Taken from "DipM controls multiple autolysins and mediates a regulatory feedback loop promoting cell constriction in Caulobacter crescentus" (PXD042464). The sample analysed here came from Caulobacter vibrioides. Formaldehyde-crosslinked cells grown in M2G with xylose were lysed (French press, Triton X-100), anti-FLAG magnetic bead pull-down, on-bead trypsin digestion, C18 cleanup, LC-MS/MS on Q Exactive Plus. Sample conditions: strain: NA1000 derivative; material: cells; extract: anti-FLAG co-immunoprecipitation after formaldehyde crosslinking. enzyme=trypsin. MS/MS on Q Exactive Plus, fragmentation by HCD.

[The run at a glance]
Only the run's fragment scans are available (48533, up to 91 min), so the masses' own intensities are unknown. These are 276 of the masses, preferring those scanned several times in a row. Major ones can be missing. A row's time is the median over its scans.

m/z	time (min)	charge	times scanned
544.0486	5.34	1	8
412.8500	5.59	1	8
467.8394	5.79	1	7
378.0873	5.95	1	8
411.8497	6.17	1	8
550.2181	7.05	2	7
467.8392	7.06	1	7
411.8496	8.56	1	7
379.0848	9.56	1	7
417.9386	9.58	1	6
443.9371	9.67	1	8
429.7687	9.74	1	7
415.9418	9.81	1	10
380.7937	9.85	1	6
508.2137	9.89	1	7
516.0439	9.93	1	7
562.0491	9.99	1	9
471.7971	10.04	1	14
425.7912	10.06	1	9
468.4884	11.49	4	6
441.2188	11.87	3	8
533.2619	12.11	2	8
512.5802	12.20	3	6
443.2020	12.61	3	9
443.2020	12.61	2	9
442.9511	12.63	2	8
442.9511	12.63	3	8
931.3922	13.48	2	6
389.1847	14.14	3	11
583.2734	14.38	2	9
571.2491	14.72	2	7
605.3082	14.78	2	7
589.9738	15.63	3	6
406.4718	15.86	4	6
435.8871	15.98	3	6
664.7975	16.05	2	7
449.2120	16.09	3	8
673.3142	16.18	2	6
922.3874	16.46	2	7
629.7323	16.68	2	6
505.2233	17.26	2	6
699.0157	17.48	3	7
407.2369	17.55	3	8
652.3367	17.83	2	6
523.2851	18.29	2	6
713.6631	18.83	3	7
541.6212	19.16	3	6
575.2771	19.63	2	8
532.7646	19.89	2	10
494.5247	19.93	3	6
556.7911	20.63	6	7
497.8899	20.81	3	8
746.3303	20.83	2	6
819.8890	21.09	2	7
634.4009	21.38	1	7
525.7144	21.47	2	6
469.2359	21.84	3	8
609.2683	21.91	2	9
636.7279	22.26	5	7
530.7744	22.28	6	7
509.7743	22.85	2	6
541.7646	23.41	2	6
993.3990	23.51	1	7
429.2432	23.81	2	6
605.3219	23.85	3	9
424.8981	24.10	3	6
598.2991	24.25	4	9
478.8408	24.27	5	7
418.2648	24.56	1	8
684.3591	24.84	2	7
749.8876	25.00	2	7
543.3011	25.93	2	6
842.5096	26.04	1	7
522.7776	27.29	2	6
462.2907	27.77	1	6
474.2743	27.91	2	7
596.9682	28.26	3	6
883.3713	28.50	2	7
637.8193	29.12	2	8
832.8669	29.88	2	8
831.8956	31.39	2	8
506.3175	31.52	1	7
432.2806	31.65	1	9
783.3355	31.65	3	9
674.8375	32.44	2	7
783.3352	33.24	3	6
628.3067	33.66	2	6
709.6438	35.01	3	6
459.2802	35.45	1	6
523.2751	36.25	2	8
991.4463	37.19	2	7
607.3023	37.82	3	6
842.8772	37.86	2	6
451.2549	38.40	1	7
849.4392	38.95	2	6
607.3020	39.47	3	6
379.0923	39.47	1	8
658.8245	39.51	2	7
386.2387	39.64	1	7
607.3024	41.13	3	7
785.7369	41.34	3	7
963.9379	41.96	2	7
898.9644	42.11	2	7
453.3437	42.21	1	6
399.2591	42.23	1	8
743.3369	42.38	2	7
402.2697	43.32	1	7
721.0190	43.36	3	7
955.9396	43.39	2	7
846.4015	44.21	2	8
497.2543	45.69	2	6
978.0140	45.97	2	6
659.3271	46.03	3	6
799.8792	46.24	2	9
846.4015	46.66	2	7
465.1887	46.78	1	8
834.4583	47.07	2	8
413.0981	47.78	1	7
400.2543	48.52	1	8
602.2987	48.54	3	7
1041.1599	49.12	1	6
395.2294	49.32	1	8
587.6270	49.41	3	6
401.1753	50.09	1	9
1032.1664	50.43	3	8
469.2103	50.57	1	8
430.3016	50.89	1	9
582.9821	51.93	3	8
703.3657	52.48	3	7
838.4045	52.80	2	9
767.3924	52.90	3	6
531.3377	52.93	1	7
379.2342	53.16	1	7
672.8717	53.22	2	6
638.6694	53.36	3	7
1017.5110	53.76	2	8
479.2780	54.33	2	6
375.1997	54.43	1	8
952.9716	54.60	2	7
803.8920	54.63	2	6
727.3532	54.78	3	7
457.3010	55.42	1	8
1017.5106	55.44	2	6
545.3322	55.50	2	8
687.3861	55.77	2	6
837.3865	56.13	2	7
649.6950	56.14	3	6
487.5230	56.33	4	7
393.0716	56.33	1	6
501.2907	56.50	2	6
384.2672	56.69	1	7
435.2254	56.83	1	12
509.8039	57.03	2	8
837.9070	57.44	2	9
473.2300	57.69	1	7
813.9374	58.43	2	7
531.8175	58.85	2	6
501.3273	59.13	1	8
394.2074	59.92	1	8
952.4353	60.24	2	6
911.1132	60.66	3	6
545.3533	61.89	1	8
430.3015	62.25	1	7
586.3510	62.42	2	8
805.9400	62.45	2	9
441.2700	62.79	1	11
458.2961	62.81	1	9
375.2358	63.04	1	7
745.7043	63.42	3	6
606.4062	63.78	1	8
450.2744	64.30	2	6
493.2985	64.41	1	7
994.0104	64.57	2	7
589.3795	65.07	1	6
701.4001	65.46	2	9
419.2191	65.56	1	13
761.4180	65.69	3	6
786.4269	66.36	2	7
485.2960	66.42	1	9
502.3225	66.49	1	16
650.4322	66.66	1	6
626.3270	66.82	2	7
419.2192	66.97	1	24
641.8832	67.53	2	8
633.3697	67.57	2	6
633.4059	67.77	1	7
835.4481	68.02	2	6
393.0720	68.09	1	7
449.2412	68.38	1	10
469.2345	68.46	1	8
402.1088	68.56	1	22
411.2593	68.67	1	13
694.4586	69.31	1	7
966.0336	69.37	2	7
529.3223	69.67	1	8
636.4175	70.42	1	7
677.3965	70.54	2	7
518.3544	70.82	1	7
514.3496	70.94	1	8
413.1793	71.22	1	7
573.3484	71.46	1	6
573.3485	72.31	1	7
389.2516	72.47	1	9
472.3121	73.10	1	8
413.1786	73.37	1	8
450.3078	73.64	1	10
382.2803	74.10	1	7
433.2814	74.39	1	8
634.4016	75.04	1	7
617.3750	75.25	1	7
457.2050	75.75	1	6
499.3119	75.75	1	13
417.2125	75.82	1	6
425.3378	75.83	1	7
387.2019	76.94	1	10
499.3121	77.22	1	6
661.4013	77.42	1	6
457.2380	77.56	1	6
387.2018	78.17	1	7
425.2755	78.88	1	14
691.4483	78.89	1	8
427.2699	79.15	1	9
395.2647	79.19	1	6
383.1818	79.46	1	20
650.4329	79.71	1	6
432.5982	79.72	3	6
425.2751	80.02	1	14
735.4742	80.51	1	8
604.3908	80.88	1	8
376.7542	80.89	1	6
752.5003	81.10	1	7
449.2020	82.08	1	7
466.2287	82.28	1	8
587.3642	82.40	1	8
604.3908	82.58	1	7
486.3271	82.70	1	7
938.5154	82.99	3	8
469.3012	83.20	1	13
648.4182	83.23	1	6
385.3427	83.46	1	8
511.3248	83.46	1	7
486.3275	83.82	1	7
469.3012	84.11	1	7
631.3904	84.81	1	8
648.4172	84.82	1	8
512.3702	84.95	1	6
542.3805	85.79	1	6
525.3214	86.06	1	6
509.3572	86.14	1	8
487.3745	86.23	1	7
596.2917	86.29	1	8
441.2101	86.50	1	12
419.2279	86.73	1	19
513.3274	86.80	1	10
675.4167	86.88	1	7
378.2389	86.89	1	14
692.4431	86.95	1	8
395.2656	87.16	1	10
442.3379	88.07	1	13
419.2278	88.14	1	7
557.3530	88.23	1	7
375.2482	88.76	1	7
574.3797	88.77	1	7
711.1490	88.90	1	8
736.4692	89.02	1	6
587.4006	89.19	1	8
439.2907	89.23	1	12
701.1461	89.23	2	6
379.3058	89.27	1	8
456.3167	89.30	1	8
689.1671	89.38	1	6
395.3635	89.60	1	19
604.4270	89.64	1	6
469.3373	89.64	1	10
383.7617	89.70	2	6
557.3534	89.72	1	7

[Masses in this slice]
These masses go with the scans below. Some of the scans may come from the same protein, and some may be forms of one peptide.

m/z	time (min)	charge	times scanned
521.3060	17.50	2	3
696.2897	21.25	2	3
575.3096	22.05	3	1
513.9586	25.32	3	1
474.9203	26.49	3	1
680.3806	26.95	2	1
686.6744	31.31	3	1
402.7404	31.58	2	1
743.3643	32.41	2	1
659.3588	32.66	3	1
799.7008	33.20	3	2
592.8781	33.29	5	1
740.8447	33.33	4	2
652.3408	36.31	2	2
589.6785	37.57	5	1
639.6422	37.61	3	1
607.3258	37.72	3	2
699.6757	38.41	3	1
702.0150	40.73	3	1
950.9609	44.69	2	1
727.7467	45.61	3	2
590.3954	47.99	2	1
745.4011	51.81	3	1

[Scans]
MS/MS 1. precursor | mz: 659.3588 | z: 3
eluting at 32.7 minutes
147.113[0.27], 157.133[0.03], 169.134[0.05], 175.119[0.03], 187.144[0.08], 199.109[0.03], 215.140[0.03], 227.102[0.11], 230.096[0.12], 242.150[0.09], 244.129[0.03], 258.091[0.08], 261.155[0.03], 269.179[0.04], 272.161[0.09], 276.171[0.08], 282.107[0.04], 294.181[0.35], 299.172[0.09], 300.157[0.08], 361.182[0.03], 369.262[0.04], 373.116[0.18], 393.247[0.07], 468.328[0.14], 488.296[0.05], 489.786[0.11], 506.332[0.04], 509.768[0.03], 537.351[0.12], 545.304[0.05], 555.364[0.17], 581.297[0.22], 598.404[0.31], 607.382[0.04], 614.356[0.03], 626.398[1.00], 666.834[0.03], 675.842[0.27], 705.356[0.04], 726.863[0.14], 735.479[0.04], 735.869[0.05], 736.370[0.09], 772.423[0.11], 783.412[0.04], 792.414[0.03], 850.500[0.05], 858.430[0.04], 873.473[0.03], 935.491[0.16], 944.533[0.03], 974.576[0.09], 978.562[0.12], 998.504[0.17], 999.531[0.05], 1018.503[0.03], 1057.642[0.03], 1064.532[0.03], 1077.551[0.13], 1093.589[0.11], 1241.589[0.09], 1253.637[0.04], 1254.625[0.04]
Candidate sequences:
1. RVLVSAPC(cam)DGADKTIVFK [secure, 99%]
Interpreted peaks:
147.113[0.27] y1, 157.133[0.03] unassigned, 169.134[0.05] unassigned, 175.119[0.03] unassigned, 187.144[0.08] int TI-CO, 199.109[0.03] unassigned, 215.140[0.03] int TI, 227.102[0.11] unassigned, 230.096[0.12] int PC(cam)-CO, 242.150[0.09] unassigned, 244.129[0.03] int DK, 258.091[0.08] int PC(cam), 261.155[0.03] unassigned, 269.179[0.04] b5-H2O^2, 272.161[0.09] unassigned, 276.171[0.08] y2-H2O, 282.107[0.04] unassigned, 294.181[0.35] y2, 299.172[0.09] unassigned, 300.157[0.08] unassigned, 361.182[0.03] unassigned, 369.262[0.04] b3, 373.116[0.18] int PC(cam)D, 393.247[0.07] y3, 468.328[0.14] b4, 488.296[0.05] unassigned, 489.786[0.11] y9^2, 506.332[0.04] y4, 509.768[0.03] unassigned, 537.351[0.12] b5-H2O, 545.304[0.05] unassigned, 555.364[0.17] b5, 581.297[0.22] unassigned, 598.404[0.31] a6, 607.382[0.04] y5, 614.356[0.03] unassigned, 626.398[1.00] b6, 666.834[0.03] y12-H2O^2, 675.842[0.27] y12^2, 705.356[0.04] unassigned, 726.863[0.14] b14-H2O^2, 735.479[0.04] y6, 735.869[0.05] b14^2, 736.370[0.09] unassigned, 772.423[0.11] unassigned, 783.412[0.04] b15-H2O^2, 792.414[0.03] b15^2, 850.500[0.05] y7, 858.430[0.04] unassigned, 873.473[0.03] unassigned, 935.491[0.16] unassigned, 944.533[0.03] unassigned, 974.576[0.09] unassigned, 978.562[0.12] y9, 998.504[0.17] b9, 999.531[0.05] unassigned, 1018.503[0.03] unassigned, 1057.642[0.03] unassigned, 1064.532[0.03] unassigned, 1077.551[0.13] unassigned, 1093.589[0.11] y10, 1241.589[0.09] b12, 1253.637[0.04] y11, 1254.625[0.04] unassigned

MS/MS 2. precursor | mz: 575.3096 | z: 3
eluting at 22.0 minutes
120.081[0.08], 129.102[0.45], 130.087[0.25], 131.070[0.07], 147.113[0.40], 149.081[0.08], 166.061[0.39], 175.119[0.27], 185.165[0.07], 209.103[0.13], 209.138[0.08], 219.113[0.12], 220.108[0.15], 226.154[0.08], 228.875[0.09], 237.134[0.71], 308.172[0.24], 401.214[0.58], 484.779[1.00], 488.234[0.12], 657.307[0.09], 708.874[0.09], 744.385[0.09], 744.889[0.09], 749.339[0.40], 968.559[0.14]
Candidate sequences:
1. VHAFVSDPPRGAETLK [probable, 90%]
Interpreted peaks:
120.081[0.08] F immonium, 129.102[0.45] y1-H2O, 130.087[0.25] y1-NH3, 131.070[0.07] unassigned, 147.113[0.40] y1, 149.081[0.08] unassigned, 166.061[0.39] unassigned, 175.119[0.27] unassigned, 185.165[0.07] unassigned, 209.103[0.13] int HA, 209.138[0.08] a2, 219.113[0.12] int AF, 220.108[0.15] unassigned, 226.154[0.08] unassigned, 228.875[0.09] unassigned, 237.134[0.71] b2, 308.172[0.24] b3, 401.214[0.58] unassigned, 484.779[1.00] y9^2, 488.234[0.12] unassigned, 657.307[0.09] unassigned, 708.874[0.09] y13^2, 744.385[0.09] y14^2, 744.889[0.09] y14^2 iso1, 749.339[0.40] unassigned, 968.559[0.14] y9

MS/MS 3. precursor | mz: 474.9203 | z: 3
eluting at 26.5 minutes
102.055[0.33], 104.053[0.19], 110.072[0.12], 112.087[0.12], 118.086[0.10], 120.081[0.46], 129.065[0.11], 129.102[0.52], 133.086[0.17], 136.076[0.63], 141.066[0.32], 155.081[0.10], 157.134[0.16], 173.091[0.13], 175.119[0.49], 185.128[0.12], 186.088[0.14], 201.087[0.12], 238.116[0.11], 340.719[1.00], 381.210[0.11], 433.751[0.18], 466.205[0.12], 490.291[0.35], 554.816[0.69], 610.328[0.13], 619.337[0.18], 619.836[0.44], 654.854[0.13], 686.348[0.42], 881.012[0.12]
Candidate sequences:
1. GGAEELADHLVRR [secure, 99%]
Interpreted peaks:
102.055[0.33] E immonium, 104.053[0.19] unassigned, 110.072[0.12] H immonium, 112.087[0.12] R-NH3 immonium, 118.086[0.10] unassigned, 120.081[0.46] unassigned, 129.065[0.11] int GA, 129.102[0.52] unassigned, 133.086[0.17] unassigned, 136.076[0.63] unassigned, 141.066[0.32] unassigned, 155.081[0.10] unassigned, 157.134[0.16] int LA-CO, 173.091[0.13] int AE-CO, 175.119[0.49] y1, 185.128[0.12] int LA, 186.088[0.14] b3, 201.087[0.12] int AE, 238.116[0.11] unassigned, 340.719[1.00] y5^2, 381.210[0.11] unassigned, 433.751[0.18] y7^2, 466.205[0.12] unassigned, 490.291[0.35] y8^2, 554.816[0.69] y9^2, 610.328[0.13] y10-H2O^2, 619.337[0.18] y10^2, 619.836[0.44] unassigned, 654.854[0.13] y11^2, 686.348[0.42] unassigned, 881.012[0.12] unassigned

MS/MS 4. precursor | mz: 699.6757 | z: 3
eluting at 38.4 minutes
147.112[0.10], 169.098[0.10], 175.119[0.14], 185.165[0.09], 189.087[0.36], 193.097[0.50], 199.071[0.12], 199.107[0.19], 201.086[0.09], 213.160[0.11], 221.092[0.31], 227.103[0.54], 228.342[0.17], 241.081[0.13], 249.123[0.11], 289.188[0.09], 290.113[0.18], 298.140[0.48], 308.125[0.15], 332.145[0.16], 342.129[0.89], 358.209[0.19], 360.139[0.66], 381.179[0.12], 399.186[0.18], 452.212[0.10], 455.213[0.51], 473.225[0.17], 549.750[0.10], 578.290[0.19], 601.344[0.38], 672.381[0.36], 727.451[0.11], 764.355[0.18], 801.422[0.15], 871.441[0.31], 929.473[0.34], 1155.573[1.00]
Candidate sequences:
1. (ac)-TDTIAPEATPEGAEAGQAGIR [probable, 90%]
Interpreted peaks:
147.112[0.10] unassigned, 169.098[0.10] int AP, 175.119[0.14] y1, 185.165[0.09] unassigned, 189.087[0.36] unassigned, 193.097[0.50] unassigned, 199.071[0.12] unassigned, 199.107[0.19] int TP, 201.086[0.09] int EA, 213.160[0.11] unassigned, 221.092[0.31] unassigned, 227.103[0.54] int PE, 228.342[0.17] unassigned, 241.081[0.13] b2-H2O, 249.123[0.11] unassigned, 289.188[0.09] unassigned, 290.113[0.18] unassigned, 298.140[0.48] int APE, 308.125[0.15] unassigned, 332.145[0.16] a3, 342.129[0.89] b3-H2O, 358.209[0.19] unassigned, 360.139[0.66] b3, 381.179[0.12] unassigned, 399.186[0.18] int PEAT, 452.212[0.10] unassigned, 455.213[0.51] b4-H2O, 473.225[0.17] b4, 549.750[0.10] unassigned, 578.290[0.19] y12^2, 601.344[0.38] y6, 672.381[0.36] y7, 727.451[0.11] unassigned, 764.355[0.18] unassigned, 801.422[0.15] y8, 871.441[0.31] unassigned, 929.473[0.34] y10, 1155.573[1.00] y12

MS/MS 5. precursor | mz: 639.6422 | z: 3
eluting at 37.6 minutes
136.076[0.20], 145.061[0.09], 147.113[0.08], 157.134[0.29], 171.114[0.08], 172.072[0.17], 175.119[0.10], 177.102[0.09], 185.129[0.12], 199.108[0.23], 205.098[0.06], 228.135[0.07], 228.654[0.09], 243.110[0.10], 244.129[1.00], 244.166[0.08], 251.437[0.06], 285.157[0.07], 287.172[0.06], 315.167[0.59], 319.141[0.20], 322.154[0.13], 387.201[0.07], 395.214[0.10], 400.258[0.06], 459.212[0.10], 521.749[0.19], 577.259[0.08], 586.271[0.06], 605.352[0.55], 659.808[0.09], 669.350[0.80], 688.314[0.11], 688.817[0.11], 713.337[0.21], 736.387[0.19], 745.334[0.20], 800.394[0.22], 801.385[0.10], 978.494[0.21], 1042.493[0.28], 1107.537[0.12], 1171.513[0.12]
Candidate sequences:
1. SGVAINGFEGGQMPLHM(ox)R [secure, 99%]
Interpreted peaks:
136.076[0.20] unassigned, 145.061[0.09] b2, 147.113[0.08] unassigned, 157.134[0.29] int AI-CO, 171.114[0.08] int VA, 172.072[0.17] int NG, 175.119[0.10] y1, 177.102[0.09] int GF-CO, 185.129[0.12] int AI, 199.108[0.23] unassigned, 205.098[0.06] int GF, 228.135[0.07] int IN, 228.654[0.09] unassigned, 243.110[0.10] int GGQ, 244.129[1.00] b3, 244.166[0.08] unassigned, 251.437[0.06] unassigned, 285.157[0.07] int ING, 287.172[0.06] a4, 315.167[0.59] b4, 319.141[0.20] int NGF, 322.154[0.13] y2, 387.201[0.07] unassigned, 395.214[0.10] y3-CH4SO, 400.258[0.06] unassigned, 459.212[0.10] y3, 521.749[0.19] y9^2, 577.259[0.08] unassigned, 586.271[0.06] y10^2, 605.352[0.55] y5-CH4SO, 659.808[0.09] y11^2, 669.350[0.80] y5, 688.314[0.11] y12^2, 688.817[0.11] y12^2 iso1, 713.337[0.21] y13-CH4SO^2, 736.387[0.19] y6-CH4SO, 745.334[0.20] y13^2, 800.394[0.22] y6, 801.385[0.10] unassigned, 978.494[0.21] y9-CH4SO, 1042.493[0.28] y9, 1107.537[0.12] y10-CH4SO, 1171.513[0.12] unassigned

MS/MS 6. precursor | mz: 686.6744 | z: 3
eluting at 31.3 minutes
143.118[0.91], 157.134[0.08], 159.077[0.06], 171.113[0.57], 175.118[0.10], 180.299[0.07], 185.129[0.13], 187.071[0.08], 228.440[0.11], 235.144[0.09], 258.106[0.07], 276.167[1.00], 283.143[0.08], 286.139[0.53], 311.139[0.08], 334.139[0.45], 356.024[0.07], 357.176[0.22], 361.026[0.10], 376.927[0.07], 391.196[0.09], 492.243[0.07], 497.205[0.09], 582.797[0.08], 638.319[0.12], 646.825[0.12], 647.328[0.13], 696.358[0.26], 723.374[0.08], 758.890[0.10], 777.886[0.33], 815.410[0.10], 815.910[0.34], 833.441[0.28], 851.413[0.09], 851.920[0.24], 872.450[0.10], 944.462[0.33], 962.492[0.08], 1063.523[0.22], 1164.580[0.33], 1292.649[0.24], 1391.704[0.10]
Candidate sequences:
1. AVDAFYVQTTEGGKVTDTR [secure, 99%]
Interpreted peaks:
143.118[0.91] a2, 157.134[0.08] unassigned, 159.077[0.06] int DA-CO, 171.113[0.57] b2, 175.118[0.10] y1, 180.299[0.07] unassigned, 185.129[0.13] unassigned, 187.071[0.08] int DA, 228.440[0.11] unassigned, 235.144[0.09] unassigned, 258.106[0.07] unassigned, 276.167[1.00] y2, 283.143[0.08] int FY-CO, 286.139[0.53] b3, 311.139[0.08] int FY, 334.139[0.45] int DAF, 356.024[0.07] unassigned, 357.176[0.22] b4, 361.026[0.10] unassigned, 376.927[0.07] unassigned, 391.196[0.09] y3, 492.243[0.07] y4, 497.205[0.09] int DAFY, 582.797[0.08] y11^2, 638.319[0.12] y12-NH3^2, 646.825[0.12] y12^2, 647.328[0.13] y12^2 iso1, 696.358[0.26] y13^2, 723.374[0.08] unassigned, 758.890[0.10] unassigned, 777.886[0.33] y14^2, 815.410[0.10] unassigned, 815.910[0.34] unassigned, 833.441[0.28] y8, 851.413[0.09] y15^2, 851.920[0.24] unassigned, 872.450[0.10] unassigned, 944.462[0.33] y17^2, 962.492[0.08] y9, 1063.523[0.22] y10, 1164.580[0.33] y11, 1292.649[0.24] y12, 1391.704[0.10] y13

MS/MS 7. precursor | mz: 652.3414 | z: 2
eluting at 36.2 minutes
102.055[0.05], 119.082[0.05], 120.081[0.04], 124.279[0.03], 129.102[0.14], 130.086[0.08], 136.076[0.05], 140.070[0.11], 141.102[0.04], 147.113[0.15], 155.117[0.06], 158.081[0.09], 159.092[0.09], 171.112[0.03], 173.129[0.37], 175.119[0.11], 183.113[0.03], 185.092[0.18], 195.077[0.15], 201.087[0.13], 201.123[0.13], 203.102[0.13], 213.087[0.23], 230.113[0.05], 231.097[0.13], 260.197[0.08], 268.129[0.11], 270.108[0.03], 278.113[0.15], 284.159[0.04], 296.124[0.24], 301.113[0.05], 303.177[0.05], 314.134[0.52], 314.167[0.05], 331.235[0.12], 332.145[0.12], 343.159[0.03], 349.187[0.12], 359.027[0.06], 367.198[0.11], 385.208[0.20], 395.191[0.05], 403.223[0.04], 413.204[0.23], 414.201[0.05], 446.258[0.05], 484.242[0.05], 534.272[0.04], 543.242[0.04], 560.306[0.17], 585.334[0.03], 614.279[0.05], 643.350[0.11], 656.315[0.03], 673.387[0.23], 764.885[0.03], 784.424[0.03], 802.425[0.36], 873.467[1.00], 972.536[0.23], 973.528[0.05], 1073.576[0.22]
Candidate sequences:
1. ETTVAELNDALK [secure, 99%]
Interpreted peaks:
102.055[0.05] a1, 119.082[0.05] unassigned, 120.081[0.04] unassigned, 124.279[0.03] unassigned, 129.102[0.14] y1-H2O, 130.086[0.08] y1-NH3, 136.076[0.05] unassigned, 140.070[0.11] unassigned, 141.102[0.04] unassigned, 147.113[0.15] y1, 155.117[0.06] unassigned, 158.081[0.09] unassigned, 159.092[0.09] unassigned, 171.112[0.03] int VA, 173.129[0.37] int TV-CO, 175.119[0.11] unassigned, 183.113[0.03] int TV-H2O, 185.092[0.18] unassigned, 195.077[0.15] unassigned, 201.087[0.13] int AE, 201.123[0.13] int TV, 203.102[0.13] a2, 213.087[0.23] b2-H2O, 230.113[0.05] unassigned, 231.097[0.13] b2, 260.197[0.08] y2, 268.129[0.11] unassigned, 270.108[0.03] unassigned, 278.113[0.15] unassigned, 284.159[0.04] unassigned, 296.124[0.24] unassigned, 301.113[0.05] int NDA, 303.177[0.05] unassigned, 314.134[0.52] b3-H2O, 314.167[0.05] unassigned, 331.235[0.12] y3, 332.145[0.12] b3, 343.159[0.03] int LND, 349.187[0.12] unassigned, 359.027[0.06] unassigned, 367.198[0.11] unassigned, 385.208[0.20] unassigned, 395.191[0.05] unassigned, 403.223[0.04] unassigned, 413.204[0.23] b4-H2O, 414.201[0.05] int LNDA, 446.258[0.05] y4, 484.242[0.05] b5-H2O, 534.272[0.04] unassigned, 543.242[0.04] unassigned, 560.306[0.17] y5, 585.334[0.03] unassigned, 614.279[0.05] unassigned, 643.350[0.11] unassigned, 656.315[0.03] unassigned, 673.387[0.23] y6, 764.885[0.03] unassigned, 784.424[0.03] y7-H2O, 802.425[0.36] y7, 873.467[1.00] y8, 972.536[0.23] y9, 973.528[0.05] unassigned, 1073.576[0.22] y10

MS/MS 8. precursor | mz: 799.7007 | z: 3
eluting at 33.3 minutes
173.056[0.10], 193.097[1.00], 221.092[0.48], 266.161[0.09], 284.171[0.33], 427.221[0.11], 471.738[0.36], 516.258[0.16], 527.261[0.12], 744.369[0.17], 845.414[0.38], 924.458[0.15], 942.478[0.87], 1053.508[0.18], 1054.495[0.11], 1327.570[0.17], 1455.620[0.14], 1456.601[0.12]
Candidate sequences:
1. GYMTTIHSYTGDQPTLDTMHK [probable, 90%]
Interpreted peaks:
173.056[0.10] int GD, 193.097[1.00] a2, 221.092[0.48] b2, 266.161[0.09] y2-H2O, 284.171[0.33] y2, 427.221[0.11] int PTLD, 471.738[0.36] y8^2, 516.258[0.16] y4, 527.261[0.12] y9-NH3^2, 744.369[0.17] y6, 845.414[0.38] y7, 924.458[0.15] y8-H2O, 942.478[0.87] y8, 1053.508[0.18] y9-NH3, 1054.495[0.11] unassigned, 1327.570[0.17] b12, 1455.620[0.14] b13, 1456.601[0.12] unassigned

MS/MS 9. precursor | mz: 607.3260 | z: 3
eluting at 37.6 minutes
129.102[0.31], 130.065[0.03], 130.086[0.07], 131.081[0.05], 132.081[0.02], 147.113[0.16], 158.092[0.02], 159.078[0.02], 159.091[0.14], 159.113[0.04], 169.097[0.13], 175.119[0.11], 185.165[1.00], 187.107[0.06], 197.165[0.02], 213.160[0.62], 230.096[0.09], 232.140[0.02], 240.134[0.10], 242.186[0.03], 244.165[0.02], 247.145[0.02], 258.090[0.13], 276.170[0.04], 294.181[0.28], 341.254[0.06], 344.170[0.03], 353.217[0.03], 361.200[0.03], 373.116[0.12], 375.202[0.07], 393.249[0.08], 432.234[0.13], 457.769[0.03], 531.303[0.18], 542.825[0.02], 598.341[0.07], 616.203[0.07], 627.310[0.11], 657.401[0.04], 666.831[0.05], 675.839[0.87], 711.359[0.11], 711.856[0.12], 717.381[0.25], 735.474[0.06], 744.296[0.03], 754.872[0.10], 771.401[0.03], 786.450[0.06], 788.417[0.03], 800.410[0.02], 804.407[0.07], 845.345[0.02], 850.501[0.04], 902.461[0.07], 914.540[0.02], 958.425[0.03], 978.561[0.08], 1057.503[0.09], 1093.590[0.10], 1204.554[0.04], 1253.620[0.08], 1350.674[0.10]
Against scan 1, the neutral mass is about 156.10 Da lighter. Shared peaks include scan 1's y2, y3, y6, y7, y9, y10, y11 and y12^2. Moved by the same mass: scan 1's b3 to 213.160 (b2 here).
Candidate sequences:
1. VLVSAPC(cam)DGADKTIVFK [secure, 99%]
Interpreted peaks:
129.102[0.31] y1-H2O, 130.065[0.03] unassigned, 130.086[0.07] y1-NH3, 131.081[0.05] int SA-CO, 132.081[0.02] unassigned, 147.113[0.16] y1, 158.092[0.02] unassigned, 159.078[0.02] int SA, 159.091[0.14] unassigned, 159.113[0.04] int VS-CO, 169.097[0.13] int AP, 175.119[0.11] unassigned, 185.165[1.00] a2, 187.107[0.06] int VS, 197.165[0.02] unassigned, 213.160[0.62] b2, 230.096[0.09] int PC(cam)-CO, 232.140[0.02] unassigned, 240.134[0.10] unassigned, 242.186[0.03] unassigned, 244.165[0.02] unassigned, 247.145[0.02] int VF, 258.090[0.13] int PC(cam), 276.170[0.04] y2-H2O, 294.181[0.28] y2, 341.254[0.06] unassigned, 344.170[0.03] unassigned, 353.217[0.03] unassigned, 361.200[0.03] unassigned, 373.116[0.12] int PC(cam)D, 375.202[0.07] unassigned, 393.249[0.08] y3, 432.234[0.13] unassigned, 457.769[0.03] unassigned, 531.303[0.18] unassigned, 542.825[0.02] unassigned, 598.341[0.07] unassigned, 616.203[0.07] int PC(cam)DGAD, 627.310[0.11] y11^2, 657.401[0.04] unassigned, 666.831[0.05] y12-H2O^2, 675.839[0.87] y12^2, 711.359[0.11] y13^2, 711.856[0.12] y13^2 iso1, 717.381[0.25] unassigned, 735.474[0.06] y6, 744.296[0.03] unassigned, 754.872[0.10] y14^2, 771.401[0.03] unassigned, 786.450[0.06] unassigned, 788.417[0.03] unassigned, 800.410[0.02] unassigned, 804.407[0.07] y15^2, 845.345[0.02] unassigned, 850.501[0.04] y7, 902.461[0.07] unassigned, 914.540[0.02] unassigned, 958.425[0.03] unassigned, 978.561[0.08] y9, 1057.503[0.09] unassigned, 1093.590[0.10] y10, 1204.554[0.04] unassigned, 1253.620[0.08] y11, 1350.674[0.10] y12
Further peaks fit a co-eluting peptide: KIVSDGNGM(ox)NAWVAWR (3+), giving y1 175.119, b2 242.186, b3 341.254, y2 361.200, y3 432.234, y4 531.303, y5 717.381, b8 771.401, y6 788.417, y7 902.461

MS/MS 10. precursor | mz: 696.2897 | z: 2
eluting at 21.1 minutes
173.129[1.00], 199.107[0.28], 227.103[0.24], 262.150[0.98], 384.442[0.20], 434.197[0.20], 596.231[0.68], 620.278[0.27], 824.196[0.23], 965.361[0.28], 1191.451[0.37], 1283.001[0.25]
Candidate sequences:
1. TVPEDDDWGDSR [probable, 90%]
Interpreted peaks:
173.129[1.00] a2, 199.107[0.28] int PE-CO, 227.103[0.24] int PE, 262.150[0.98] y2, 384.442[0.20] unassigned, 434.197[0.20] y4, 596.231[0.68] y10^2, 620.278[0.27] y5, 824.196[0.23] unassigned, 965.361[0.28] y8, 1191.451[0.37] y10, 1283.001[0.25] unassigned

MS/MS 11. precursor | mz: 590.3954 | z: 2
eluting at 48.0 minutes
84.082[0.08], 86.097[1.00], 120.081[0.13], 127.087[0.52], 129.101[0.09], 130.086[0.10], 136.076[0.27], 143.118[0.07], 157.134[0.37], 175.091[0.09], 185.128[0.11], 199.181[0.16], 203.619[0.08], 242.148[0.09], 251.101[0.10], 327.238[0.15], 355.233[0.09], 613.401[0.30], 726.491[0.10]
Candidate sequences:
1. ALGLVLPALKGK [probable, 90%]
Interpreted peaks:
84.082[0.08] K-NH3 immonium, 86.097[1.00] L/I immonium, 120.081[0.13] unassigned, 127.087[0.52] unassigned, 129.101[0.09] y1-H2O, 130.086[0.10] y1-NH3, 136.076[0.27] unassigned, 143.118[0.07] unassigned, 157.134[0.37] a2, 175.091[0.09] unassigned, 185.128[0.11] b2, 199.181[0.16] unassigned, 203.619[0.08] unassigned, 242.148[0.09] b3, 251.101[0.10] unassigned, 327.238[0.15] a4, 355.233[0.09] b4, 613.401[0.30] y6, 726.491[0.10] y7

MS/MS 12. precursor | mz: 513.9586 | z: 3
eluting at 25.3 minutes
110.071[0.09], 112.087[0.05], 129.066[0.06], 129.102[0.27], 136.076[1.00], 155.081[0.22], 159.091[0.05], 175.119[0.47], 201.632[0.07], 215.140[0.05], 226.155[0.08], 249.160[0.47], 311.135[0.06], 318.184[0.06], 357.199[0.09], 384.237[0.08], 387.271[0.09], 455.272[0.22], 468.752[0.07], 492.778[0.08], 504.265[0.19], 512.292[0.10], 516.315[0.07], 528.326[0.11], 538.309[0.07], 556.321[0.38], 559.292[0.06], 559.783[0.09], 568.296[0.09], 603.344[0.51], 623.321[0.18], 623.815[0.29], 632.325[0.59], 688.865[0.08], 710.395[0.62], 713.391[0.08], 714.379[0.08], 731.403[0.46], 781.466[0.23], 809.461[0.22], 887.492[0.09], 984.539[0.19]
Candidate sequences:
1. RLNATPGVQSELVR [secure, 99%]
Interpreted peaks:
110.071[0.09] unassigned, 112.087[0.05] R-NH3 immonium, 129.066[0.06] unassigned, 129.102[0.27] unassigned, 136.076[1.00] unassigned, 155.081[0.22] int PG, 159.091[0.05] unassigned, 175.119[0.47] y1, 201.632[0.07] unassigned, 215.140[0.05] unassigned, 226.155[0.08] unassigned, 249.160[0.47] unassigned, 311.135[0.06] unassigned, 318.184[0.06] b6-H2O^2, 357.199[0.09] y6-H2O^2, 384.237[0.08] b3, 387.271[0.09] y3, 455.272[0.22] b4, 468.752[0.07] unassigned, 492.778[0.08] y9^2, 504.265[0.19] b10-NH3^2, 512.292[0.10] unassigned, 516.315[0.07] y4, 528.326[0.11] a5, 538.309[0.07] b5-H2O, 556.321[0.38] b5, 559.292[0.06] unassigned, 559.783[0.09] unassigned, 568.296[0.09] b11-H2O^2, 603.344[0.51] y5, 623.321[0.18] unassigned, 623.815[0.29] unassigned, 632.325[0.59] unassigned, 688.865[0.08] unassigned, 710.395[0.62] b7, 713.391[0.08] y6-H2O, 714.379[0.08] y6-NH3, 731.403[0.46] y6, 781.466[0.23] a8, 809.461[0.22] b8, 887.492[0.09] y8, 984.539[0.19] y9

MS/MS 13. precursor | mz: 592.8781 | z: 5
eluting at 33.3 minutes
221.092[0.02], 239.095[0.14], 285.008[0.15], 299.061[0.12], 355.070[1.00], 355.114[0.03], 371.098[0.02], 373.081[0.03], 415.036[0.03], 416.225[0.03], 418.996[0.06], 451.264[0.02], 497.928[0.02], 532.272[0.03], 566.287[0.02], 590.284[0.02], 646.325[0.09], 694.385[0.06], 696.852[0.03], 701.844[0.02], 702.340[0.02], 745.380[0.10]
Candidate sequences:
1. GYM(ox)TTIHSYTGDQPTLDTMHKDLYR [probable, 90%]
Interpreted peaks:
221.092[0.02] b2, 239.095[0.14] unassigned, 285.008[0.15] unassigned, 299.061[0.12] unassigned, 355.070[1.00] unassigned, 355.114[0.03] unassigned, 371.098[0.02] unassigned, 373.081[0.03] unassigned, 415.036[0.03] unassigned, 416.225[0.03] y6^2, 418.996[0.06] unassigned, 451.264[0.02] y3, 497.928[0.02] unassigned, 532.272[0.03] y8^2, 566.287[0.02] y4, 590.284[0.02] unassigned, 646.325[0.09] y10^2, 694.385[0.06] y5, 696.852[0.03] y11^2, 701.844[0.02] unassigned, 702.340[0.02] unassigned, 745.380[0.10] y12^2

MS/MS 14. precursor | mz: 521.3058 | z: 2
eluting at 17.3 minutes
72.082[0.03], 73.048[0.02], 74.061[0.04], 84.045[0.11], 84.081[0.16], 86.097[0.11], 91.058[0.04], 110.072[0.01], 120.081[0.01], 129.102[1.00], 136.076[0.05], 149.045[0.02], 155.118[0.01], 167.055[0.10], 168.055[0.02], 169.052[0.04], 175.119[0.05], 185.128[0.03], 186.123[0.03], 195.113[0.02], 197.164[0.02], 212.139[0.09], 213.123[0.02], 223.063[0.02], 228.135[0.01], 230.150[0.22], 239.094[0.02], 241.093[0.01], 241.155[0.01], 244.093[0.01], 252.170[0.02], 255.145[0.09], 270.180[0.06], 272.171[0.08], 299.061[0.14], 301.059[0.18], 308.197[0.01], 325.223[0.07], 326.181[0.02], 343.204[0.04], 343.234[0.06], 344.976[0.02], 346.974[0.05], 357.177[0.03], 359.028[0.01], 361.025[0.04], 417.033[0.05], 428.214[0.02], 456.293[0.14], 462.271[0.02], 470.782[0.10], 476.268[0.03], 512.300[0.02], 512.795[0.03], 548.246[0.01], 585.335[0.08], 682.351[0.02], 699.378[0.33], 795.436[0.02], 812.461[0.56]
Candidate sequences:
1. TKLNELAPR [secure, 99%]
Interpreted peaks:
72.082[0.03] unassigned, 73.048[0.02] unassigned, 74.061[0.04] a1, 84.045[0.11] E-H2O immonium, 84.081[0.16] K-NH3 immonium, 86.097[0.11] L/I immonium, 91.058[0.04] unassigned, 110.072[0.01] unassigned, 120.081[0.01] unassigned, 129.102[1.00] unassigned, 136.076[0.05] unassigned, 149.045[0.02] unassigned, 155.118[0.01] unassigned, 167.055[0.10] unassigned, 168.055[0.02] unassigned, 169.052[0.04] unassigned, 175.119[0.05] y1, 185.128[0.03] int LA, 186.123[0.03] unassigned, 195.113[0.02] unassigned, 197.164[0.02] unassigned, 212.139[0.09] b2-H2O, 213.123[0.02] b2-NH3, 223.063[0.02] unassigned, 228.135[0.01] int LN, 230.150[0.22] b2, 239.094[0.02] unassigned, 241.093[0.01] unassigned, 241.155[0.01] unassigned, 244.093[0.01] int NE, 252.170[0.02] unassigned, 255.145[0.09] y2-NH3, 270.180[0.06] unassigned, 272.171[0.08] y2, 299.061[0.14] unassigned, 301.059[0.18] unassigned, 308.197[0.01] unassigned, 325.223[0.07] b3-H2O, 326.181[0.02] y3-NH3, 343.204[0.04] y3, 343.234[0.06] b3, 344.976[0.02] unassigned, 346.974[0.05] unassigned, 357.177[0.03] int LNE, 359.028[0.01] unassigned, 361.025[0.04] unassigned, 417.033[0.05] unassigned, 428.214[0.02] int NELA, 456.293[0.14] y4, 462.271[0.02] y8-NH3^2, 470.782[0.10] y8^2, 476.268[0.03] unassigned, 512.300[0.02] parent-H2O^2, 512.795[0.03] parent-NH3^2, 548.246[0.01] unassigned, 585.335[0.08] y5, 682.351[0.02] y6-NH3, 699.378[0.33] y6, 795.436[0.02] y7-NH3, 812.461[0.56] y7

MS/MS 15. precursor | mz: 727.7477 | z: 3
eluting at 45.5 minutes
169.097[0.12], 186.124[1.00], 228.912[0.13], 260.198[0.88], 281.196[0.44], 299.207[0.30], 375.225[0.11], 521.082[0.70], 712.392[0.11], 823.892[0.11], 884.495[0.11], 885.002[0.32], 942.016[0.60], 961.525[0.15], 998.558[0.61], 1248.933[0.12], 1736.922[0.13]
Candidate sequences:
1. GKLDGSSIRVPTPNVSVVDLK [probable, 90%]
Interpreted peaks:
169.097[0.12] b2-NH3, 186.124[1.00] b2, 228.912[0.13] unassigned, 260.198[0.88] y2, 281.196[0.44] b3-H2O, 299.207[0.30] b3, 375.225[0.11] y3, 521.082[0.70] unassigned, 712.392[0.11] unassigned, 823.892[0.11] unassigned, 884.495[0.11] y17^2, 885.002[0.32] unassigned, 942.016[0.60] y18^2, 961.525[0.15] b19^2, 998.558[0.61] y19^2, 1248.933[0.12] unassigned, 1736.922[0.13] unassigned

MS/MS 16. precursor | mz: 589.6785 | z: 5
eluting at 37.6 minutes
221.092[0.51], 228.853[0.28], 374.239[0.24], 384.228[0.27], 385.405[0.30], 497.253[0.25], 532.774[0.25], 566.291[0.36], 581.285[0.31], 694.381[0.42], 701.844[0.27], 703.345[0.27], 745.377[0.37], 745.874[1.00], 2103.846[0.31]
Against scan 13, this peptide measures about 16.00 Da lighter. Shared peaks include scan 13's b2, y4, y5 and y12^2.
Candidate sequences:
1. GYMTTIHSYTGDQPTLDTMHKDLYR [uncertain, 60%]
Interpreted peaks:
221.092[0.51] b2, 228.853[0.28] unassigned, 374.239[0.24] unassigned, 384.228[0.27] unassigned, 385.405[0.30] unassigned, 497.253[0.25] y12^3, 532.774[0.25] unassigned, 566.291[0.36] y4, 581.285[0.31] unassigned, 694.381[0.42] y5, 701.844[0.27] unassigned, 703.345[0.27] unassigned, 745.377[0.37] y12^2, 745.874[1.00] unassigned, 2103.846[0.31] unassigned

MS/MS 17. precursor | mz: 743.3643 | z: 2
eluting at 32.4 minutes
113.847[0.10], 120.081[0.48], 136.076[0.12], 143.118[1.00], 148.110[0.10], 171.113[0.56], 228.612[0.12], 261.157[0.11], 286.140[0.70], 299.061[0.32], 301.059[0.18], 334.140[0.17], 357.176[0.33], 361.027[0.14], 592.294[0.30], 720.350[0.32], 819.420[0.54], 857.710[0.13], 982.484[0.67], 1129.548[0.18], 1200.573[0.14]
Against scan 6, this peptide measures about 572.29 Da lighter. The peaks in common include scan 6's b2, b3 and b4. Moved by the same mass: that scan's y8 to 261.157 (y3 here), y11 to 592.294 (y6 here), y12 to 720.350 (y7 here), y13 to 819.420 (y8 here).
Candidate sequences:
1. AVDAFYVQTTEGGK [secure, 99%]
Interpreted peaks:
113.847[0.10] unassigned, 120.081[0.48] F immonium, 136.076[0.12] Y immonium, 143.118[1.00] a2, 148.110[0.10] unassigned, 171.113[0.56] b2, 228.612[0.12] unassigned, 261.157[0.11] y3, 286.140[0.70] b3, 299.061[0.32] unassigned, 301.059[0.18] unassigned, 334.140[0.17] int DAF, 357.176[0.33] b4, 361.027[0.14] unassigned, 592.294[0.30] y6, 720.350[0.32] y7, 819.420[0.54] y8, 857.710[0.13] unassigned, 982.484[0.67] y9, 1129.548[0.18] y10, 1200.573[0.14] unassigned

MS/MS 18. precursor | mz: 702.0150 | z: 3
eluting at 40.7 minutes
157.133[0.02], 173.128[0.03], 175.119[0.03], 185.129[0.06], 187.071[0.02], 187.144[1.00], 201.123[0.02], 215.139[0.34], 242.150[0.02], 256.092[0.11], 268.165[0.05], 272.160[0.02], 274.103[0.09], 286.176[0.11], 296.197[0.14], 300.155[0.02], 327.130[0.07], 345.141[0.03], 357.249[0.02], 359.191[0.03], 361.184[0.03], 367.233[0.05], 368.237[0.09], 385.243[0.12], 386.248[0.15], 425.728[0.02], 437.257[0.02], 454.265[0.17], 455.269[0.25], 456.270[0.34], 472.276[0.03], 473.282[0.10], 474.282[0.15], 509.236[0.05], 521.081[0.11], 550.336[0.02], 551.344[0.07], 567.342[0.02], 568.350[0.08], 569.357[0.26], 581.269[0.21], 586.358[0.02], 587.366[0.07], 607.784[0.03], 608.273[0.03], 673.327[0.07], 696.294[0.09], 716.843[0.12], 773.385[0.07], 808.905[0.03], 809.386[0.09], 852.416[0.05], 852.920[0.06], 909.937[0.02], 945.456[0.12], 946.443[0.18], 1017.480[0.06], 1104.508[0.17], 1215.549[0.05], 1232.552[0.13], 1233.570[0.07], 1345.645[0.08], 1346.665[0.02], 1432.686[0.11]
Candidate sequences:
1. TLADSALSIQSAHIDGYGER [secure, 99%]
Interpreted peaks:
157.133[0.02] int LA-CO, 173.128[0.03] int LS-CO, 175.119[0.03] y1, 185.129[0.06] int LA, 187.071[0.02] int AD, 187.144[1.00] a2, 201.123[0.02] int LS, 215.139[0.34] b2, 242.150[0.02] int IQ, 256.092[0.11] int ADS-H2O, 268.165[0.05] b3-H2O, 272.160[0.02] int SAL, 274.103[0.09] int ADS, 286.176[0.11] b3, 296.197[0.14] unassigned, 300.155[0.02] int LAD, 327.130[0.07] unassigned, 345.141[0.03] int ADSA, 357.249[0.02] unassigned, 359.191[0.03] int SALS, 361.184[0.03] y3, 367.233[0.05] unassigned, 368.237[0.09] unassigned, 385.243[0.12] int ALSI, 386.248[0.15] unassigned, 425.728[0.02] unassigned, 437.257[0.02] unassigned, 454.265[0.17] unassigned, 455.269[0.25] unassigned, 456.270[0.34] unassigned, 472.276[0.03] unassigned, 473.282[0.10] unassigned, 474.282[0.15] unassigned, 509.236[0.05] y9^2, 521.081[0.11] unassigned, 550.336[0.02] unassigned, 551.344[0.07] unassigned, 567.342[0.02] unassigned, 568.350[0.08] unassigned, 569.357[0.26] unassigned, 581.269[0.21] y5, 586.358[0.02] unassigned, 587.366[0.07] unassigned, 607.784[0.03] y11-H2O^2, 608.273[0.03] y11-NH3^2, 673.327[0.07] y12^2, 696.294[0.09] y6, 716.843[0.12] y13^2, 773.385[0.07] y14^2, 808.905[0.03] y15^2, 809.386[0.09] y7, 852.416[0.05] y16^2, 852.920[0.06] y16^2 iso1, 909.937[0.02] y17^2, 945.456[0.12] y18^2, 946.443[0.18] y8, 1017.480[0.06] y9, 1104.508[0.17] y10, 1215.549[0.05] y11-NH3, 1232.552[0.13] y11, 1233.570[0.07] unassigned, 1345.645[0.08] y12, 1346.665[0.02] unassigned, 1432.686[0.11] y13

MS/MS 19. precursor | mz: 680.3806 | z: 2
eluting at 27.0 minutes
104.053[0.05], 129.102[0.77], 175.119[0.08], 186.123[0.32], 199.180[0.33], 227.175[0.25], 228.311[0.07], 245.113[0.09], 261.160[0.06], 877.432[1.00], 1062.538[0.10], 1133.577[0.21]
Candidate sequences:
1. LIAGKPYWAANR [probable, 90%]
Interpreted peaks:
104.053[0.05] unassigned, 129.102[0.77] unassigned, 175.119[0.08] y1, 186.123[0.32] int GK, 199.180[0.33] a2, 227.175[0.25] b2, 228.311[0.07] unassigned, 245.113[0.09] unassigned, 261.160[0.06] unassigned, 877.432[1.00] y7, 1062.538[0.10] y9, 1133.577[0.21] y10

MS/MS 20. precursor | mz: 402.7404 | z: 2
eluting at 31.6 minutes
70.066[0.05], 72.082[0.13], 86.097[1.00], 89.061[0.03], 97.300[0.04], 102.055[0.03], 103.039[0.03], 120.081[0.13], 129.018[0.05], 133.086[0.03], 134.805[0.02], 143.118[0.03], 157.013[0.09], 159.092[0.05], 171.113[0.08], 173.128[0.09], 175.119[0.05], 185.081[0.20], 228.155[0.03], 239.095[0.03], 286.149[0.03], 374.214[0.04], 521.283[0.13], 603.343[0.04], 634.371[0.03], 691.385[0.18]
Candidate sequences:
1. IGIFAQR [secure, 99%]
Interpreted peaks:
70.066[0.05] unassigned, 72.082[0.13] unassigned, 86.097[1.00] L/I immonium, 89.061[0.03] unassigned, 97.300[0.04] unassigned, 102.055[0.03] unassigned, 103.039[0.03] unassigned, 120.081[0.13] F immonium, 129.018[0.05] unassigned, 133.086[0.03] unassigned, 134.805[0.02] unassigned, 143.118[0.03] a2, 157.013[0.09] unassigned, 159.092[0.05] unassigned, 171.113[0.08] b2, 173.128[0.09] unassigned, 175.119[0.05] y1, 185.081[0.20] unassigned, 228.155[0.03] unassigned, 239.095[0.03] unassigned, 286.149[0.03] y2-NH3, 374.214[0.04] y3, 521.283[0.13] y4, 603.343[0.04] unassigned, 634.371[0.03] y5, 691.385[0.18] y6

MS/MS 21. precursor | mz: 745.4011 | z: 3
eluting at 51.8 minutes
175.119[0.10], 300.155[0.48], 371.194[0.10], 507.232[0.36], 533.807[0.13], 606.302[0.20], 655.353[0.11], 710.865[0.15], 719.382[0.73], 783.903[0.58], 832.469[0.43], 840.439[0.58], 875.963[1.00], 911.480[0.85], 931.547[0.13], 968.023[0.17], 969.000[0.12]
Candidate sequences:
1. ADLLAALEQNEASAPAARPGLR [probable, 90%]
Interpreted peaks:
175.119[0.10] y1, 300.155[0.48] b3, 371.194[0.10] int LEQ, 507.232[0.36] unassigned, 533.807[0.13] y11^2, 606.302[0.20] unassigned, 655.353[0.11] y13^2, 710.865[0.15] y14-NH3^2, 719.382[0.73] y14^2, 783.903[0.58] y15^2, 832.469[0.43] unassigned, 840.439[0.58] y16^2, 875.963[1.00] y17^2, 911.480[0.85] y18^2, 931.547[0.13] unassigned, 968.023[0.17] y19^2, 969.000[0.12] unassigned

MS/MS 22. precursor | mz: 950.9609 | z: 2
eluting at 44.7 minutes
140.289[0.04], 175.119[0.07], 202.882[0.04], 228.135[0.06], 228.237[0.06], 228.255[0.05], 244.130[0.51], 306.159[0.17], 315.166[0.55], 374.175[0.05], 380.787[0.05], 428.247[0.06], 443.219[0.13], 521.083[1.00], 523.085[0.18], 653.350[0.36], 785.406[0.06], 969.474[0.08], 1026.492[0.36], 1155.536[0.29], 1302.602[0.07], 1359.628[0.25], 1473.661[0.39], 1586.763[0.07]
Relative to scan 5, this peptide measures about 16.00 Da lighter. Recurring here: scan 5's b3, b4 and y1. Moved by the same mass: that scan's y2 to 306.159, y3 to 443.219, y5 to 653.350, y9 to 1026.492.
Candidate sequences:
1. SGVAINGFEGGQMPLHMR [secure, 99%]
Interpreted peaks:
140.289[0.04] unassigned, 175.119[0.07] y1, 202.882[0.04] unassigned, 228.135[0.06] int IN, 228.237[0.06] unassigned, 228.255[0.05] unassigned, 244.130[0.51] b3, 306.159[0.17] y2, 315.166[0.55] b4, 374.175[0.05] unassigned, 380.787[0.05] unassigned, 428.247[0.06] b5, 443.219[0.13] y3, 521.083[1.00] unassigned, 523.085[0.18] unassigned, 653.350[0.36] y5, 785.406[0.06] unassigned, 969.474[0.08] y8, 1026.492[0.36] y9, 1155.536[0.29] y10, 1302.602[0.07] y11, 1359.628[0.25] y12, 1473.661[0.39] y13, 1586.763[0.07] y14

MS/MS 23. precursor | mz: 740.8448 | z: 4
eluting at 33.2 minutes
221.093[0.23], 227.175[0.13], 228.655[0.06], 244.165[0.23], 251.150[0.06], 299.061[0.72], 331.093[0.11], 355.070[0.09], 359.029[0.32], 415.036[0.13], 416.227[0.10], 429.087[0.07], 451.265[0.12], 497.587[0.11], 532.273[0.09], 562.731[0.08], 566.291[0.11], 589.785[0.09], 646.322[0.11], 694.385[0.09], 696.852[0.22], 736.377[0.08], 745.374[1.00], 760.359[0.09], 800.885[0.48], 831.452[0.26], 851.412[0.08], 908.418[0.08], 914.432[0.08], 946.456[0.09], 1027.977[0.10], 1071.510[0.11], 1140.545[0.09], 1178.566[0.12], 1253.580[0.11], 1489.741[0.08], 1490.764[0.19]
Same neutral mass as scan 13, at another charge and at about the same time. The peaks in common include scan 13's y3, y4, y5, y6^2, y8^2, y10^2, y11^2 and y12^2.
Candidate sequences:
1. GYM(ox)TTIHSYTGDQPTLDTMHKDLYR [probable, 90%]
Interpreted peaks:
221.093[0.23] b2, 227.175[0.13] unassigned, 228.655[0.06] unassigned, 244.165[0.23] unassigned, 251.150[0.06] int IH, 299.061[0.72] unassigned, 331.093[0.11] unassigned, 355.070[0.09] unassigned, 359.029[0.32] unassigned, 415.036[0.13] unassigned, 416.227[0.10] y6^2, 429.087[0.07] unassigned, 451.265[0.12] y3, 497.587[0.11] unassigned, 532.273[0.09] y8^2, 562.731[0.08] unassigned, 566.291[0.11] y4, 589.785[0.09] y9^2, 646.322[0.11] y10^2, 694.385[0.09] y5, 696.852[0.22] y11^2, 736.377[0.08] y12-H2O^2, 745.374[1.00] y12^2, 760.359[0.09] unassigned, 800.885[0.48] y13-NH3^2, 831.452[0.26] y6, 851.412[0.08] unassigned, 908.418[0.08] unassigned, 914.432[0.08] unassigned, 946.456[0.09] unassigned, 1027.977[0.10] unassigned, 1071.510[0.11] unassigned, 1140.545[0.09] unassigned, 1178.566[0.12] y9, 1253.580[0.11] unassigned, 1489.741[0.08] y12, 1490.764[0.19] unassigned

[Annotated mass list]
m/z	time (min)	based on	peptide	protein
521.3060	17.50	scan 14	TKLNELAPR	rplO
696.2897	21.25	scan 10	TVPEDDDWGDSR	TsaA-like domain-containing protein (A0A0H3C592)
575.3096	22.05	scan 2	VHAFVSDPPRGAETLK	Pyocin large subunit family protein (A0A0H3CE66)
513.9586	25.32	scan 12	RLNATPGVQSELVR	Glycosyltransferase (A0A0H3C6E6)
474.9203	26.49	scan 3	GGAEELADHLVRR	Glycosyltransferase (A0A0H3C6E6)
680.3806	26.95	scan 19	LIAGKPYWAANR	Pyocin large subunit family protein (A0A0H3CE66)
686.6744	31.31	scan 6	AVDAFYVQTTEGGKVTDTR	glnD
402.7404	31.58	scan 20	IGIFAQR	TsaA-like domain-containing protein (A0A0H3C592)
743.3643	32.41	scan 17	AVDAFYVQTTEGGK	glnD
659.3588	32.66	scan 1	RVLVSAPC(cam)DGADKTIVFK	Glyceraldehyde 3-phosphate dehydrogenase (A0A0H3CEP3)
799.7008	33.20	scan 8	GYMTTIHSYTGDQPTLDTMHK	Glyceraldehyde 3-phosphate dehydrogenase (A0A0H3CEP3)
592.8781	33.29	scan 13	GYM(ox)TTIHSYTGDQPTLDTMHKDLYR	Glyceraldehyde 3-phosphate dehydrogenase (A0A0H3CEP3)
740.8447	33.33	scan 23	GYM(ox)TTIHSYTGDQPTLDTMHKDLYR	Glyceraldehyde 3-phosphate dehydrogenase (A0A0H3CEP3)
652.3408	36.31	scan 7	ETTVAELNDALK	Glyceraldehyde 3-phosphate dehydrogenase (A0A0H3CEP3)
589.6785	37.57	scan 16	GYMTTIHSYTGDQPTLDTMHKDLYR (uncertain)	Glyceraldehyde 3-phosphate dehydrogenase (A0A0H3CEP3), if the peptide is right
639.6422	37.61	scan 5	SGVAINGFEGGQMPLHM(ox)R	rplO
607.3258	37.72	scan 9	VLVSAPC(cam)DGADKTIVFK	Glyceraldehyde 3-phosphate dehydrogenase (A0A0H3CEP3)
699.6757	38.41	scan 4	(ac)-TDTIAPEATPEGAEAGQAGIR	secB
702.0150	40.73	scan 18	TLADSALSIQSAHIDGYGER	glnD
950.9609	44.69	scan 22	SGVAINGFEGGQMPLHMR	rplO
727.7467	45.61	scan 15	GKLDGSSIRVPTPNVSVVDLK	Glyceraldehyde 3-phosphate dehydrogenase (A0A0H3CEP3)
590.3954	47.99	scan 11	ALGLVLPALKGK	Glyceraldehyde 3-phosphate dehydrogenase (A0A0H3CEP3)
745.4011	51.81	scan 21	ADLLAALEQNEASAPAARPGLR	glnD

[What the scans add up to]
- Scans 1, 7, 8, 9, 11, 13, 15 and 23: 7 peptides of Glyceraldehyde 3-phosphate dehydrogenase (CCNA_03358, A0A0H3CEP3). These scans cover residues 118-135, 174-198, 216-246 and 252-263 of its 335 residues. Scan 16 may belong here too.
- Scans 2 and 19: 2 peptides of Pyocin large subunit family protein (CCNA_03826, A0A0H3CE66). These scans cover residues 65-76 and 107-122 of its 184 residues.
- Scans 3 and 12: 2 peptides of Glycosyltransferase (CCNA_01066, A0A0H3C6E6). These scans cover residues 15-40 of its 345 residues.
- Scans 5, 14 and 22: 2 peptides of Large ribosomal subunit protein uL15 (rplO, B8H4F3). These scans cover residues 2-10 and 43-60 of its 161 residues.
- Scans 6, 17, 18 and 21: 4 peptides of Bifunctional uridylyltransferase/uridylyl-removing enzyme (glnD, B8GWX0). These scans cover residues 866-904 and 911-932 of its 940 residues.
- Scans 10 and 20: 2 peptides of TsaA-like domain-containing protein (CCNA_00119, A0A0H3C592). These scans cover residues 16-27 and 81-87 of its 153 residues.